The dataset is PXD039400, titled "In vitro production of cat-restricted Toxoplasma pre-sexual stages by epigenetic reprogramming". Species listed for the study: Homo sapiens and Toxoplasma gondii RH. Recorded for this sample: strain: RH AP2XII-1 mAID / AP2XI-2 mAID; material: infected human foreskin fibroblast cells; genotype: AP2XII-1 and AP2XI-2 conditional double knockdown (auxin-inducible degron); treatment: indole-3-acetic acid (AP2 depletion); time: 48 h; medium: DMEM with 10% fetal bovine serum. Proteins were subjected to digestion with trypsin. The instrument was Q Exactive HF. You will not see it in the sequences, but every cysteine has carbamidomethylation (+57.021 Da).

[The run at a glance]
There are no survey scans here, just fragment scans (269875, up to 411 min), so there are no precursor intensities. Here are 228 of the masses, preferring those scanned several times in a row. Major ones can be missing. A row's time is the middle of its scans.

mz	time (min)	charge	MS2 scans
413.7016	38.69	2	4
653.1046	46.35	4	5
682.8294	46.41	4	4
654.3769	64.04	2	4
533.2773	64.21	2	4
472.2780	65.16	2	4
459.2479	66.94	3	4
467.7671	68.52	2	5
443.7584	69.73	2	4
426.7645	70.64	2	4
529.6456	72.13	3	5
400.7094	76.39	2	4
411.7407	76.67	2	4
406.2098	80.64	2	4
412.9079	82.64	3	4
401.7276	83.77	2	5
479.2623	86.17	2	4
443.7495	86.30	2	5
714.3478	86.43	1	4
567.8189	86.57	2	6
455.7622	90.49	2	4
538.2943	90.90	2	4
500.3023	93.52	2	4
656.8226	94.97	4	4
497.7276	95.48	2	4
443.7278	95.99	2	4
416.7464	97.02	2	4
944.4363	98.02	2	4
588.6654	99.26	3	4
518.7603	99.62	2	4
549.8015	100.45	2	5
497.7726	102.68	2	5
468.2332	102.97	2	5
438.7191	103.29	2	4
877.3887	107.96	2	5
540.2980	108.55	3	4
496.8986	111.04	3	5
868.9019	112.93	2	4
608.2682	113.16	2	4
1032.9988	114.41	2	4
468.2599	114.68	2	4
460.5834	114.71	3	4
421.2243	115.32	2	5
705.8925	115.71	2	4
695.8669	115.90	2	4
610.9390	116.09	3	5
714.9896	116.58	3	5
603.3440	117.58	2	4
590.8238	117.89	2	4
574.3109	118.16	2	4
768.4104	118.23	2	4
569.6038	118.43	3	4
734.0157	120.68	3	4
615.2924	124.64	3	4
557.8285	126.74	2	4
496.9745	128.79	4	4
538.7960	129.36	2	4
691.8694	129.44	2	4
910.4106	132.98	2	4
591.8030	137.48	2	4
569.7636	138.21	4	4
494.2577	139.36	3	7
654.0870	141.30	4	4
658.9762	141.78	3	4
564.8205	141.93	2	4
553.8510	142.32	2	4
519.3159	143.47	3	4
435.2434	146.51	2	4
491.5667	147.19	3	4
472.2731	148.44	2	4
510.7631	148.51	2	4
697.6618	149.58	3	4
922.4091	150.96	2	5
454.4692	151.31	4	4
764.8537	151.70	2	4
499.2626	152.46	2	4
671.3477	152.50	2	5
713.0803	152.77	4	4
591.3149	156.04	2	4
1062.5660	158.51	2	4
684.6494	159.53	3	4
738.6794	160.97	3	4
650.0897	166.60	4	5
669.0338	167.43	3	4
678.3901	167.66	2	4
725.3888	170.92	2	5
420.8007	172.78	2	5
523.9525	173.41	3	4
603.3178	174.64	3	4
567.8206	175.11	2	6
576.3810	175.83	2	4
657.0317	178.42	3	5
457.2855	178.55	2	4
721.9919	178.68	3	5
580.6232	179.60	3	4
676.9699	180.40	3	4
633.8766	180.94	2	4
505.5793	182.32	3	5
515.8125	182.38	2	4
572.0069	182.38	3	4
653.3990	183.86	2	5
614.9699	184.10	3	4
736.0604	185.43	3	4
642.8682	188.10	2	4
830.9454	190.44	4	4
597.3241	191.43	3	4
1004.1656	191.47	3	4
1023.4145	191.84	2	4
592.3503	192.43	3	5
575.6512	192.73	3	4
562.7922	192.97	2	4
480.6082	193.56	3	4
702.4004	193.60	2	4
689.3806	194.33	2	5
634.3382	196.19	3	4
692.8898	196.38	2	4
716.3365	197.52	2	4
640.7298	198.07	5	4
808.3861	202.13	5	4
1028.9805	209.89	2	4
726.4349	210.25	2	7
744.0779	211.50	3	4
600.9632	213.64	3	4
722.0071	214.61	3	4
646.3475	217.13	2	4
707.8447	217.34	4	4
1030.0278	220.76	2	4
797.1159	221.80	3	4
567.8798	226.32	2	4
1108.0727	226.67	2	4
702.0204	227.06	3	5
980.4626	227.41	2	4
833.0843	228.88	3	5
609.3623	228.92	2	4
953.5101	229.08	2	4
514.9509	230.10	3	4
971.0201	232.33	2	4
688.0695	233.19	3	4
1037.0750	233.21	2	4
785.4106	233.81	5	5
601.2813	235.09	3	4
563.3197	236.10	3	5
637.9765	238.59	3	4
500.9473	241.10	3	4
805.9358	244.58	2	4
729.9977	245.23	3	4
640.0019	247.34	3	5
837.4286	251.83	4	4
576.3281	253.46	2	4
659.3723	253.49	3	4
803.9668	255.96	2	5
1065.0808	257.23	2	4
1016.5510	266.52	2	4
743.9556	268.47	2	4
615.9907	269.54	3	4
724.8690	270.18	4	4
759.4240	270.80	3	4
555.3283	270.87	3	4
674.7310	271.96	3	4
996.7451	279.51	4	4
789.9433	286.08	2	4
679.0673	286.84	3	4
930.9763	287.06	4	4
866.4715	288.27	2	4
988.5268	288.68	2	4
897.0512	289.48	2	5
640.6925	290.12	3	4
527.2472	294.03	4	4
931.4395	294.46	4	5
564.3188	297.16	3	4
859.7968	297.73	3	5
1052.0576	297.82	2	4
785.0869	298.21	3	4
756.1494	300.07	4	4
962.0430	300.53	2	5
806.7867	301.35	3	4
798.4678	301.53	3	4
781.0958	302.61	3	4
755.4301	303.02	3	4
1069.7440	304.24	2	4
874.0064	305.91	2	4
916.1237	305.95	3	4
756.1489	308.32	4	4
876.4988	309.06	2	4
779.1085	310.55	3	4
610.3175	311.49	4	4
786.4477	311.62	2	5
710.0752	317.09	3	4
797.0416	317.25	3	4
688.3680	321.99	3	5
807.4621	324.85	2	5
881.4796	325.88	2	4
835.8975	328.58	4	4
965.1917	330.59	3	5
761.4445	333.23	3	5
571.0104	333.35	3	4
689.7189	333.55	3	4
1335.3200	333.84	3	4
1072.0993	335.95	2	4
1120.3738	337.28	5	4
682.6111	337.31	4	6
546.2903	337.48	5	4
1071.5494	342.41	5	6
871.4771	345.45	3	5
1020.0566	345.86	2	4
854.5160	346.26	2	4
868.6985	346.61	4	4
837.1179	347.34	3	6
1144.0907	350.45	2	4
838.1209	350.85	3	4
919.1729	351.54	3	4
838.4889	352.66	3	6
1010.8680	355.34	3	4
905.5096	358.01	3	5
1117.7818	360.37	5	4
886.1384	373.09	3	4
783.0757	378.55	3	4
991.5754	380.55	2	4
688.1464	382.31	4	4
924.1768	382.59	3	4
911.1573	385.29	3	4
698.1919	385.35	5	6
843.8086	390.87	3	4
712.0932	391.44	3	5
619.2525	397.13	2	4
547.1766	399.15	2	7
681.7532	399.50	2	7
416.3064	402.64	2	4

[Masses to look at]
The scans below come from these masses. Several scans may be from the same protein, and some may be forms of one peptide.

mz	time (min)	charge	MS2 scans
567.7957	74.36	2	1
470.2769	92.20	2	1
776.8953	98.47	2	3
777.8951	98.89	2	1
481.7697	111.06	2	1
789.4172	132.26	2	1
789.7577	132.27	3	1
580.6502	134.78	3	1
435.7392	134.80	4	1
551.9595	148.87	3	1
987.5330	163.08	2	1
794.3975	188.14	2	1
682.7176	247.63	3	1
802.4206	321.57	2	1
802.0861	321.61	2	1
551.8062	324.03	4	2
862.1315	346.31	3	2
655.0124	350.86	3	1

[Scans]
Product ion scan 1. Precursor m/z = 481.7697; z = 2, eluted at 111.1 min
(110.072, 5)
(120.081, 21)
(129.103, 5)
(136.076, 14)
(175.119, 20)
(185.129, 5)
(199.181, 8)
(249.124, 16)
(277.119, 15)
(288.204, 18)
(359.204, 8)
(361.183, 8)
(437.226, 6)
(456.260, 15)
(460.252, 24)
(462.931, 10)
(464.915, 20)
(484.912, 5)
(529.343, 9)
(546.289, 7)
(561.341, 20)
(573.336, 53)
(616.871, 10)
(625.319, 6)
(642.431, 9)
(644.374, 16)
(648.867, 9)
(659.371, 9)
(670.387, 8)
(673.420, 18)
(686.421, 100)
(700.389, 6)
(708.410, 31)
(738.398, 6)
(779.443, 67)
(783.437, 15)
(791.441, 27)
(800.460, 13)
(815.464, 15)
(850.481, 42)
Suggested sequence: FELLVADR (high)
From: Transmembrane protein (TGRH88_010520, A0A7J6KAP5, Toxoplasma gondii)
Annotated peaks: 120.081 is imm(F), 175.119 is y1, 249.124 is a2, 277.119 is b2, 361.183 is y3, 460.252 is y4, 573.336 is y5, 686.421 is y6, 815.464 is y7

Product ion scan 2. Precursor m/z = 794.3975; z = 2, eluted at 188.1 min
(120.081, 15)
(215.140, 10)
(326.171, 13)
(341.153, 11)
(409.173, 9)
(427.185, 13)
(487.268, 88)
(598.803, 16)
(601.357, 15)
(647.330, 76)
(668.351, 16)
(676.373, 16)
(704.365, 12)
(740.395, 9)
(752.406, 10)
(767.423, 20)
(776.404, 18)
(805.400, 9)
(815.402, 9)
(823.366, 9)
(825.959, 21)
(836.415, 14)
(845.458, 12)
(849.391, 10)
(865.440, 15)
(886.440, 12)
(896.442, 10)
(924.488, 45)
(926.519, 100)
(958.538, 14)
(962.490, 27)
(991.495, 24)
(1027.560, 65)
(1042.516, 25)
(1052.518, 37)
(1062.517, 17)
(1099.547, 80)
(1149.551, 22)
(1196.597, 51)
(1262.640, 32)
Suggested sequence: FFPPSFAPAFSASSK (fairly high)
From: Transmembrane protein (TGRH88_010520, A0A7J6KAP5, Toxoplasma gondii)
Annotated peaks: 120.081 is imm(F), 598.803 is y12 2+, 647.330 is y13 2+, 776.404 is y8-H2O, 865.440 is y9, 962.490 is b9, 1099.547 is y11, 1196.597 is b11

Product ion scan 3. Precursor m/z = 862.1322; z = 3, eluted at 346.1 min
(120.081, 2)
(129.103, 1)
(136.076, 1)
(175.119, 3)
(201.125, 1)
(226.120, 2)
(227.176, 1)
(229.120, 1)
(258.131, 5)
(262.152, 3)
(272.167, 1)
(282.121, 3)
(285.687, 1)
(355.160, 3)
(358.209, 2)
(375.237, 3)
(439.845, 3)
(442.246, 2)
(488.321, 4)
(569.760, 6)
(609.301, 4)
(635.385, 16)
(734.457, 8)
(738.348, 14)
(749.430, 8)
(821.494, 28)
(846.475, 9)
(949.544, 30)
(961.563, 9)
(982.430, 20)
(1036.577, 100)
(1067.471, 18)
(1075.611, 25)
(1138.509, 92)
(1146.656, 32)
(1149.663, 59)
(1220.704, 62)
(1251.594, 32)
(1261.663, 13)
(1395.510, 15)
Suggested sequence: AEAETQHASAAALLALSQSVFLLSR (high)
From: Transmembrane protein (TGRH88_010520, A0A7J6KAP5, Toxoplasma gondii)
Annotated peaks: 120.081 is imm(F), 175.119 is y1, 201.125 is int. LS, 227.176 is int. LL, 262.152 is y2, 358.209 is y3-NH3, 375.237 is y3, 488.321 is y4, 569.760 is b12 2+, 635.385 is y5, 734.457 is y6, 821.494 is y7, 949.544 is y8, 1036.577 is y9, 1067.471 is b11, 1138.509 is b12, 1149.663 is y10, 1220.704 is y11, 1251.594 is b13

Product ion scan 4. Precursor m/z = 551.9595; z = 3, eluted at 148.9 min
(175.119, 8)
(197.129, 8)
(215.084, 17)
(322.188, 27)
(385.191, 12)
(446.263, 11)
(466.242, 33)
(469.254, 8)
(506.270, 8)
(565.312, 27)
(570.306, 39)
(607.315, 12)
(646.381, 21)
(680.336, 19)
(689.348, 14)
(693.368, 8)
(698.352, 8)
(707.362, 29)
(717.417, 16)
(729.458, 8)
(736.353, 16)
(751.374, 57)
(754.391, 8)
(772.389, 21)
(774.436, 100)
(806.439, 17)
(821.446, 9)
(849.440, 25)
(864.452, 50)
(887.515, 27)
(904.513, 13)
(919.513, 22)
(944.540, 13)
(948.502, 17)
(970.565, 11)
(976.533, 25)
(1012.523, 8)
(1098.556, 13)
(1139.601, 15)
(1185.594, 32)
Suggested sequence: QIQVSSFLADKDFR (high)
From: Transmembrane protein (TGRH88_010520, A0A7J6KAP5, Toxoplasma gondii)
Annotated peaks: 175.119 is y1, 322.188 is y2, 506.270 is y8 2+, 565.312 is y4, 680.336 is y5, 698.352 is y12-NH3 2+, 751.374 is y6, 754.391 is y13-H2O 2+, 772.389 is b7-H2O, 864.452 is y7, 1098.556 is y9, 1185.594 is y10

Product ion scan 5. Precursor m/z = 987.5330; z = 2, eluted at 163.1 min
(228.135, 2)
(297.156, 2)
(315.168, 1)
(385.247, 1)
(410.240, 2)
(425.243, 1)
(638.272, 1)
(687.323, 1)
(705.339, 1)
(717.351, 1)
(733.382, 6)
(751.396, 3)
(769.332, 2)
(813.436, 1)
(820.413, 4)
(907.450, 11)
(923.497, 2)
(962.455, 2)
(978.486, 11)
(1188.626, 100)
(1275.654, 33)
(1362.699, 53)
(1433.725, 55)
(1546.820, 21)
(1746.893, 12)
Suggested sequence: VQSLLASSPLASSPLSSSSR (high)
From: Transmembrane protein (TGRH88_010520, A0A7J6KAP5, Toxoplasma gondii)
Annotated peaks: 228.135 is b2, 297.156 is b3-H2O, 315.168 is b3, 385.247 is int. SLLA, 410.240 is b4-H2O, 717.351 is y15 2+, 733.382 is y7, 820.413 is y8, 907.450 is y9, 978.486 is y10, 1188.626 is y12, 1275.654 is y13, 1362.699 is y14, 1433.725 is y15, 1546.820 is y16, 1746.893 is y18

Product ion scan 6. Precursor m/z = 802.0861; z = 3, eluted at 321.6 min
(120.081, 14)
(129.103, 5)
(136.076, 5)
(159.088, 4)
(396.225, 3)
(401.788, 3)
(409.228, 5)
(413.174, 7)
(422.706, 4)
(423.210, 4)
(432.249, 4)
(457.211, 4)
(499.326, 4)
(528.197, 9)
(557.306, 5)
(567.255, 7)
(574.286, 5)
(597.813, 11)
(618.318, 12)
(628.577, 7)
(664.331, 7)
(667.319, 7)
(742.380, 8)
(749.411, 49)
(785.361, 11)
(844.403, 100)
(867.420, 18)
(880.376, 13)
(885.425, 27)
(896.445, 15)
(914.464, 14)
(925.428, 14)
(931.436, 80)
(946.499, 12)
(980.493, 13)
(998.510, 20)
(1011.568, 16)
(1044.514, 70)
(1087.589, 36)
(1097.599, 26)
Suggested sequence: TSGPDQVSLLITFLSPEGEDAVK with an M+1 precursor (fairly high)
From: Transmembrane protein (TGRH88_010520, A0A7J6KAP5, Toxoplasma gondii)
Annotated peaks: 120.081 is imm(F), 129.103 is y1-H2O, 422.706 is y8 2+, 423.210 is y8 2+ 13C, 432.249 is y4, 457.211 is y9-H2O 2+, 618.318 is y6, 844.403 is y8, 867.420 is b9-H2O, 885.425 is b9, 931.436 is y9, 980.493 is b10-H2O, 998.510 is b10, 1044.514 is y10

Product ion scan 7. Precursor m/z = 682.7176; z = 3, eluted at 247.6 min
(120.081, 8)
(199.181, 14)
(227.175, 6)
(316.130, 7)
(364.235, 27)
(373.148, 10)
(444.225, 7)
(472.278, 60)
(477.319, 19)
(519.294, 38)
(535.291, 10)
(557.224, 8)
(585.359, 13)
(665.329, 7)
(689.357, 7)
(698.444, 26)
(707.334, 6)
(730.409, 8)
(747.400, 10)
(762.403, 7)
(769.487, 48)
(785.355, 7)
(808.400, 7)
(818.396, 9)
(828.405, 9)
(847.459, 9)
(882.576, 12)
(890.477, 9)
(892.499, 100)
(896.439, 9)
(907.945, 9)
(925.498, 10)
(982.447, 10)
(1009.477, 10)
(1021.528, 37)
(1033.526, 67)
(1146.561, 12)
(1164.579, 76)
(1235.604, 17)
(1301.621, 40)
Suggested sequence: LLHIPTGDGEMLAILPVEK (high)
From: Transmembrane protein (TGRH88_010520, A0A7J6KAP5, Toxoplasma gondii)
Annotated peaks: 199.181 is a2, 227.175 is b2, 364.235 is b3, 472.278 is y4, 477.319 is b4, 557.224 is int. PTGDGE, 585.359 is y5, 698.444 is y6, 769.487 is y7, 847.459 is b8, 882.576 is y8, 1033.526 is b10, 1146.561 is b11-H2O, 1164.579 is b11

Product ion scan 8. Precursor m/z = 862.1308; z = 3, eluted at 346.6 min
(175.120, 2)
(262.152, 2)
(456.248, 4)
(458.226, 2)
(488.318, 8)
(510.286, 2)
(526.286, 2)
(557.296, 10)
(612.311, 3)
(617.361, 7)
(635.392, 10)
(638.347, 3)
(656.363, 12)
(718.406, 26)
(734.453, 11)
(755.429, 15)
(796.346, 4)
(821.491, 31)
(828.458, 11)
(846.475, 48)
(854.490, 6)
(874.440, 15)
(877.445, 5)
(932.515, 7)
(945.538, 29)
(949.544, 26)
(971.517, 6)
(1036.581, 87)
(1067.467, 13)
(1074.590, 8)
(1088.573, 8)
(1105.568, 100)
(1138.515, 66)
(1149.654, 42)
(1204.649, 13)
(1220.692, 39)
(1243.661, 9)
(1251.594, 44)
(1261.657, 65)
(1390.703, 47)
The same precursor as scan 3. Recurring here: scan 3's y4, y5, y6, y7, y8, y9, y10 and y11.
Suggested sequence: AEAETQHASAAALLALSQSVFLLSR (high)
From: Transmembrane protein (TGRH88_010520, A0A7J6KAP5, Toxoplasma gondii)
Annotated peaks: 175.120 is y1, 262.152 is y2, 488.318 is y4, 510.286 is y9-NH3 2+, 635.392 is y5, 734.453 is y6, 821.491 is y7, 932.515 is y8-NH3, 949.544 is y8, 1036.581 is y9, 1067.467 is b11, 1105.568 is b22 2+, 1138.515 is b12, 1149.654 is y10, 1220.692 is y11, 1251.594 is b13

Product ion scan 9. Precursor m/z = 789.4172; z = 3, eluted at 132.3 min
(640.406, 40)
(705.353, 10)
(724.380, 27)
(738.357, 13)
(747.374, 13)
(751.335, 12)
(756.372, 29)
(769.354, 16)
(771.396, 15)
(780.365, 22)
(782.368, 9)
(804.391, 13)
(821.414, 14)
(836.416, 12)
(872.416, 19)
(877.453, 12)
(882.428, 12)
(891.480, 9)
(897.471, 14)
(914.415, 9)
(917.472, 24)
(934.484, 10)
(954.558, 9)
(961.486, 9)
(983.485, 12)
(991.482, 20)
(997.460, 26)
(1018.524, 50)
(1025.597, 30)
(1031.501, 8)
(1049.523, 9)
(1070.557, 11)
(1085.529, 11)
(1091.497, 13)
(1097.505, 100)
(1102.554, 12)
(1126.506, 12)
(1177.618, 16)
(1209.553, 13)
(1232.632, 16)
Suggested sequence: HQSVDTTIDETIAEGKPPVSLK with an M+1 precursor (fairly high)
From: Transmembrane protein (TGRH88_036390, A0A7J6K7R8, Toxoplasma gondii)
Annotated peaks: 640.406 is y6, 751.335 is b7-H2O, 769.354 is b7, 882.428 is b8, 891.480 is y17-NH3 2+, 954.558 is y9, 997.460 is b9, 1025.597 is y10, 1126.506 is b10, 1209.553 is b11-H2O

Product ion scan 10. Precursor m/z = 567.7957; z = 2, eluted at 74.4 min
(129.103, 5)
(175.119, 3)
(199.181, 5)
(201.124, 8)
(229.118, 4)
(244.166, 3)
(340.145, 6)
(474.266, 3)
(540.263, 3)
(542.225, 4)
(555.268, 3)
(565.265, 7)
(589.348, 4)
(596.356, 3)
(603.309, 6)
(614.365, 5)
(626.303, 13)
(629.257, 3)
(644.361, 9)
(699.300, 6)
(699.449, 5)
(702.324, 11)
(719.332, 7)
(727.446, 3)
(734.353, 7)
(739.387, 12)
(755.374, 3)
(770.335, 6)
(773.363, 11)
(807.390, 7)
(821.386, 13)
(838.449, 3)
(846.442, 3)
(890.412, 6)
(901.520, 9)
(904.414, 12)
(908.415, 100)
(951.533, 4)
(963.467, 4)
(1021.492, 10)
Suggested sequence: LISSMEELGR (high)
From: Transmembrane protein (TGRH88_036390, A0A7J6K7R8, Toxoplasma gondii)
Annotated peaks: 175.119 is y1, 199.181 is a2, 201.124 is int. IS, 474.266 is y4, 603.309 is y5, 734.353 is y6, 821.386 is y7, 890.412 is y8-H2O, 908.415 is y8, 1021.492 is y9

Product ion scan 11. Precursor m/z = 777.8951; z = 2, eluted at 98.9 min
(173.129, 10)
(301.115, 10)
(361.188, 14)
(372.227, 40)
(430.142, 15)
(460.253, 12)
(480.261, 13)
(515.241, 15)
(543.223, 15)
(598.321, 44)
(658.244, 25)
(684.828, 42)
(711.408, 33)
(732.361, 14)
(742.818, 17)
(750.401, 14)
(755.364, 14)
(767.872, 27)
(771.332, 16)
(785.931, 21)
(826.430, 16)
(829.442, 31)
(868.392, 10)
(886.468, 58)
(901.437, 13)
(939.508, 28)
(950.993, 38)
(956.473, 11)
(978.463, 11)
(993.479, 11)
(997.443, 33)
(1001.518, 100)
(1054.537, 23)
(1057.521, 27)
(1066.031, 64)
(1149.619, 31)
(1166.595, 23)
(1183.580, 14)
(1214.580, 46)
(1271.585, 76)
Suggested sequence: ALPGCDLDLPEPQK with an M+2 precursor (high)
From: Transmembrane protein (TGRH88_036390, A0A7J6K7R8, Toxoplasma gondii)
Annotated peaks: 372.227 is y3, 430.142 is int. PGCD, 543.223 is int. PGCDL, 598.321 is y5, 684.828 is y12 2+, 711.408 is y6, 732.361 is y13-H2O 2+, 767.872 is precursor-H2O 2+, 826.430 is y7, 939.508 is y8, 1054.537 is y9, 1214.580 is y10, 1271.585 is y11

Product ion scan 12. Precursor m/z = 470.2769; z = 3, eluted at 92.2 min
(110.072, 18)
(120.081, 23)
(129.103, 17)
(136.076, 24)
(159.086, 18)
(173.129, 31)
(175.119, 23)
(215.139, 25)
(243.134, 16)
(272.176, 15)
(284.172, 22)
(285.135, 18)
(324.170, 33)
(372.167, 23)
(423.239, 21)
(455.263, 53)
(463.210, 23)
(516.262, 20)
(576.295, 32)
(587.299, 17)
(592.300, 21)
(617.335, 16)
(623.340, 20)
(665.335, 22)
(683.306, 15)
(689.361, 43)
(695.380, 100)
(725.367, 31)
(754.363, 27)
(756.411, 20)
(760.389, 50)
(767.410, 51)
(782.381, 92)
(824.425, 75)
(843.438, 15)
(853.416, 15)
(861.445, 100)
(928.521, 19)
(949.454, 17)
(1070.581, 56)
Suggested sequence: LPKPLVNALCQR (fairly high)
From: Transmembrane protein (TGRH88_010520, A0A7J6KAP5, Toxoplasma gondii)
Annotated peaks: 175.119 is y1, 324.170 is y5 2+, 463.210 is y3, 576.295 is y4, 1070.581 is y9

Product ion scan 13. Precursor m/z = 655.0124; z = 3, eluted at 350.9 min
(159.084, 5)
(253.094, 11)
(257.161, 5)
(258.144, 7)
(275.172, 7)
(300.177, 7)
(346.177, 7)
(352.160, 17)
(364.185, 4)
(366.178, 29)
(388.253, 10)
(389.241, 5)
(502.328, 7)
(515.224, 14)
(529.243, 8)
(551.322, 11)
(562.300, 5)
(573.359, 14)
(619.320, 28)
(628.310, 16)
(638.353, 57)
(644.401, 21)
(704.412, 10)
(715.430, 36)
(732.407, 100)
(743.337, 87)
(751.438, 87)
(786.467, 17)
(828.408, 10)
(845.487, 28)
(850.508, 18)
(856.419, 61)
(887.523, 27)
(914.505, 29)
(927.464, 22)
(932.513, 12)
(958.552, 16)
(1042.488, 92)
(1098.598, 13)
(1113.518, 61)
Suggested sequence: DVHYLDLADAVISYLQK (high)
From: Transmembrane protein (TGRH88_010520, A0A7J6KAP5, Toxoplasma gondii)
Annotated peaks: 257.161 is y2-H2O, 258.144 is y2-NH3, 275.172 is y2, 346.177 is int. ISY-H2O, 352.160 is b3, 364.185 is int. ISY, 388.253 is y3, 515.224 is b4, 529.243 is int. HYLD, 551.322 is y4, 628.310 is b5, 638.353 is y5, 743.337 is b6, 751.438 is y6, 850.508 is y7, 856.419 is b7, 927.464 is b8, 1042.488 is b9, 1113.518 is b10
Likely co-fragmented peptide: DHLPVGLLSAATAAAALLEK (3+, m/z 654.38): 253.094 is b2, 366.178 is b3, 389.241 is y3, 502.328 is y4, 562.300 is b5, 573.359 is y5, 619.320 is b6, 644.401 is y6, 732.407 is b7, 845.487 is b8, 887.523 is y9

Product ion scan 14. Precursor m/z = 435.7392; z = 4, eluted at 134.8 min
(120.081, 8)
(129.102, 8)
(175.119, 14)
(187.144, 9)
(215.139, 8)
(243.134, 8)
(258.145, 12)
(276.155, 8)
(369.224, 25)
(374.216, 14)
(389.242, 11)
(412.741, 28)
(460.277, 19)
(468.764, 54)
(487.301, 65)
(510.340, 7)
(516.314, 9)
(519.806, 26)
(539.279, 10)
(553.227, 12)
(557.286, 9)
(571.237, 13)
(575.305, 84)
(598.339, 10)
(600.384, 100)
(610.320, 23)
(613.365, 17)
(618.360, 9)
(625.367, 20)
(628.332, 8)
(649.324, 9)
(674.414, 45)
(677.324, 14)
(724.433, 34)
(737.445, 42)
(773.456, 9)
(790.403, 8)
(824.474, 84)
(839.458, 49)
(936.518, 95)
Suggested sequence: EKDSELTLSHLLQAR (high)
From: Transmembrane protein (TGRH88_010520, A0A7J6KAP5, Toxoplasma gondii)
Annotated peaks: 175.119 is y1, 187.144 is int. LT-CO, 215.139 is int. LT, 243.134 is int. EL, 258.145 is b2, 369.224 is y6 2+, 374.216 is y3, 412.741 is y7 2+, 460.277 is y8-H2O 2+, 487.301 is y4, 519.806 is y9 2+, 571.237 is b5-H2O, 600.384 is y5, 737.445 is y6, 824.474 is y7

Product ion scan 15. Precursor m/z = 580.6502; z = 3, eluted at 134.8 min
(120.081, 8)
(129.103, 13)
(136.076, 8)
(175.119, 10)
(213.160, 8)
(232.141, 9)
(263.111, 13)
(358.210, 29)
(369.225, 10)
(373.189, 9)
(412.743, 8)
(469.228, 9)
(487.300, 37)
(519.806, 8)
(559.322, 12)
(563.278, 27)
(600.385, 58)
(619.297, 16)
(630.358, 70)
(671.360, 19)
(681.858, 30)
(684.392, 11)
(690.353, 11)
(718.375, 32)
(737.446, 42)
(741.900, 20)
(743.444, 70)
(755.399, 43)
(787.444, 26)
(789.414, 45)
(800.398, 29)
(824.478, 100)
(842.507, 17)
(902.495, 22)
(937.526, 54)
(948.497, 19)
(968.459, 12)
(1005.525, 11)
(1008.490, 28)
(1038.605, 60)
The same neutral mass as scan 14, at another charge and at about the same time. Recurring here: that scan's y1, y4, y5, y6, y6 2+, y7, y7 2+ and y9 2+.
Suggested sequence: EKDSELTLSHLLQAR (high)
From: Transmembrane protein (TGRH88_010520, A0A7J6KAP5, Toxoplasma gondii)
Annotated peaks: 175.119 is y1, 369.225 is y6 2+, 412.743 is y7 2+, 487.300 is y4, 519.806 is y9 2+, 600.385 is y5, 684.392 is y12 2+, 737.446 is y6, 741.900 is y13 2+, 824.478 is y7, 1038.605 is y9
Likely co-fragmented peptide: EGMVIALVDGR (2+, m/z 580.31): 232.141 is y2, 559.322 is y5, 630.358 is y6, 743.444 is y7, 842.507 is y8

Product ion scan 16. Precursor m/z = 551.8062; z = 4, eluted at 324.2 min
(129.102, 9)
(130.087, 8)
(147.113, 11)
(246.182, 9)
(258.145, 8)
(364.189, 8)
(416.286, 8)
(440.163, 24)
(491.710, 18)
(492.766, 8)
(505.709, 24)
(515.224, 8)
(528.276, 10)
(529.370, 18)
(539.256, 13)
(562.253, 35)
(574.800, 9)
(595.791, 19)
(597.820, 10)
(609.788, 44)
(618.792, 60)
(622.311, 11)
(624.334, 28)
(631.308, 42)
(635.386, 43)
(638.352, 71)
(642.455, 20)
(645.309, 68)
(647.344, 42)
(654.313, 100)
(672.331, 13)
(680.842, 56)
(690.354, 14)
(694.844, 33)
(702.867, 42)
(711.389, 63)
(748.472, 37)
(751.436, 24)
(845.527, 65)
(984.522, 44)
Relative to scan 13, this peptide measures about 241.18 Da heavier. The peaks in common include that scan's y5 and y6. Moved by the same mass: scan 13's b6 to 984.522 (b8 here).
Suggested sequence: LKDVHYLDLADAVISYLQK (low)
From: Transmembrane protein (TGRH88_010520, A0A7J6KAP5, Toxoplasma gondii), if the peptide is right
Annotated peaks: 129.102 is y1-H2O, 130.087 is y1-NH3, 147.113 is y1, 258.145 is y2-NH3, 492.766 is b8 2+, 638.352 is y5, 751.436 is y6, 984.522 is b8

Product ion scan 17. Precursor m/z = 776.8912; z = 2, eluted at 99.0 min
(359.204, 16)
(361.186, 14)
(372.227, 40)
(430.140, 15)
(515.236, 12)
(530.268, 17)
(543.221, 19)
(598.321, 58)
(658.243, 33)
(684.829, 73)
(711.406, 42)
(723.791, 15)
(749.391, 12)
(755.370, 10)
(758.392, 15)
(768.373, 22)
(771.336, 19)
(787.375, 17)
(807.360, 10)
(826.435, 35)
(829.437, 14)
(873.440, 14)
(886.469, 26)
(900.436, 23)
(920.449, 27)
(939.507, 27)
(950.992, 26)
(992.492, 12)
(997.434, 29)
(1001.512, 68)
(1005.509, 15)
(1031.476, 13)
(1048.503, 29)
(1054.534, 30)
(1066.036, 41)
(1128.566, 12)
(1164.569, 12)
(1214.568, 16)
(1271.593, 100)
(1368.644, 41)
Suggested sequence: ALPGCDLDLPEPQK (high)
From: Transmembrane protein (TGRH88_036390, A0A7J6K7R8, Toxoplasma gondii)
Annotated peaks: 372.227 is y3, 430.140 is int. PGCD, 543.221 is int. PGCDL, 598.321 is y5, 684.829 is y12 2+, 711.406 is y6, 768.373 is precursor-NH3 2+, 826.435 is y7, 939.507 is y8, 1054.534 is y9, 1214.568 is y10, 1271.593 is y11, 1368.644 is y12
Likely co-fragmented peptide: AM[Oxidation]GNLQIDFADPSR (2+, m/z 775.87): 359.204 is y3, 807.360 is y7, 920.449 is y8, 1048.503 is y9

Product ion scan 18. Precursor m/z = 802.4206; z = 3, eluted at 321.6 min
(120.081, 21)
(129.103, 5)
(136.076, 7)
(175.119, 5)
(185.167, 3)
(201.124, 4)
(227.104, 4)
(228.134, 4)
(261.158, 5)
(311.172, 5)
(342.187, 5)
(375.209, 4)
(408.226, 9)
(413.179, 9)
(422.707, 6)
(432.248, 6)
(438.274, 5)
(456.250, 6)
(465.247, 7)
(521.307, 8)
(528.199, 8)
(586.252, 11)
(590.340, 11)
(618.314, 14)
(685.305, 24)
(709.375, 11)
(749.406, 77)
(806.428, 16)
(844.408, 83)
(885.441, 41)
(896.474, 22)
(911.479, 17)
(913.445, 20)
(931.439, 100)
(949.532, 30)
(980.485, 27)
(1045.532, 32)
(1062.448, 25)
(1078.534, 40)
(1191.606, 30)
Suggested sequence: TSGPDQVSLLITFLSPEGEDAVK with an M+2 precursor (fairly high)
From: Transmembrane protein (TGRH88_010520, A0A7J6KAP5, Toxoplasma gondii)
Annotated peaks: 120.081 is imm(F), 129.103 is y1-H2O, 201.124 is int. SL, 227.104 is int. PE, 228.134 is int. QV, 422.707 is y8 2+, 432.248 is y4, 528.199 is int. PEGED, 586.252 is b6, 618.314 is y6, 685.305 is b7, 844.408 is y8, 885.441 is b9, 913.445 is y9-H2O, 931.439 is y9, 1191.606 is y11

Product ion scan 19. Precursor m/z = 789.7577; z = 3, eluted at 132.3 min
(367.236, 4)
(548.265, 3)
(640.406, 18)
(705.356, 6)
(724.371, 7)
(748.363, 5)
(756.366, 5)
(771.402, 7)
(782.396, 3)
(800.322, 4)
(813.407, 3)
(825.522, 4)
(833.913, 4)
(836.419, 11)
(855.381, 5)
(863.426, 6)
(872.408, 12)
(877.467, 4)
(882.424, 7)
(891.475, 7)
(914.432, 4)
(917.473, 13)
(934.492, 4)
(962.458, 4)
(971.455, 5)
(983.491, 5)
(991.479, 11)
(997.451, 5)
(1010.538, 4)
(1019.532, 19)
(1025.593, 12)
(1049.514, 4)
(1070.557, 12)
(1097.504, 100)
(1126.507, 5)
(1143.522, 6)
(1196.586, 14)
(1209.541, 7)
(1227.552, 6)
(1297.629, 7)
Suggested sequence: HQSVDTTIDETIAEGKPPVSLK with an M+2 precursor (fairly high)
From: Transmembrane protein (TGRH88_036390, A0A7J6K7R8, Toxoplasma gondii)
Annotated peaks: 640.406 is y6, 825.522 is y8, 863.426 is b16 2+, 882.424 is b8, 891.475 is y17-NH3 2+, 997.451 is b9, 1025.593 is y10, 1126.507 is b10, 1209.541 is b11-H2O, 1227.552 is b11

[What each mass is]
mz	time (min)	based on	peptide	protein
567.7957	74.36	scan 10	LISSMEELGR	Transmembrane protein (A0A7J6K7R8)
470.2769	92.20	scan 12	LPKPLVNALCQR	Transmembrane protein (A0A7J6KAP5)
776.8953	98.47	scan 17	ALPGCDLDLPEPQK	Transmembrane protein (A0A7J6K7R8)
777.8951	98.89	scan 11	ALPGCDLDLPEPQK with an M+2 precursor	Transmembrane protein (A0A7J6K7R8)
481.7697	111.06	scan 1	FELLVADR	Transmembrane protein (A0A7J6KAP5)
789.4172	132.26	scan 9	HQSVDTTIDETIAEGKPPVSLK with an M+1 precursor	Transmembrane protein (A0A7J6K7R8)
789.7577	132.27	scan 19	HQSVDTTIDETIAEGKPPVSLK with an M+2 precursor	Transmembrane protein (A0A7J6K7R8)
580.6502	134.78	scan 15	EKDSELTLSHLLQAR	Transmembrane protein (A0A7J6KAP5)
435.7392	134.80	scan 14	EKDSELTLSHLLQAR	Transmembrane protein (A0A7J6KAP5)
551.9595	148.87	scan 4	QIQVSSFLADKDFR	Transmembrane protein (A0A7J6KAP5)
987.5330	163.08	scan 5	VQSLLASSPLASSPLSSSSR	Transmembrane protein (A0A7J6KAP5)
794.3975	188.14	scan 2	FFPPSFAPAFSASSK	Transmembrane protein (A0A7J6KAP5)
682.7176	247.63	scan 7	LLHIPTGDGEMLAILPVEK	Transmembrane protein (A0A7J6KAP5)
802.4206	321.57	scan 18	TSGPDQVSLLITFLSPEGEDAVK with an M+2 precursor	Transmembrane protein (A0A7J6KAP5)
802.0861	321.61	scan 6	TSGPDQVSLLITFLSPEGEDAVK with an M+1 precursor	Transmembrane protein (A0A7J6KAP5)
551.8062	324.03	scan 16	LKDVHYLDLADAVISYLQK (uncertain)	Transmembrane protein (A0A7J6KAP5), if the peptide is right
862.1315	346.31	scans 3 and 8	AEAETQHASAAALLALSQSVFLLSR	Transmembrane protein (A0A7J6KAP5)
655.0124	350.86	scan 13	DVHYLDLADAVISYLQK	Transmembrane protein (A0A7J6KAP5)

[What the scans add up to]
- Scans 1, 2, 3, 4, 5, 6, 7, 8, 12, 13, 14, 15 and 18: 10 peptides of Transmembrane protein (TGRH88_010520, A0A7J6KAP5, Toxoplasma gondii). These scans cover residues 111-124, 150-196, 202-216, 313-329, 348-372, 688-710, 757-764 and 787-805 of its 930 residues. Scan 16 may belong here too.
- Scans 9, 10, 11, 17 and 19: 3 peptides of Transmembrane protein (TGRH88_036390, A0A7J6K7R8, Toxoplasma gondii). These scans cover residues 185-198, 239-260 and 291-300 of its 331 residues.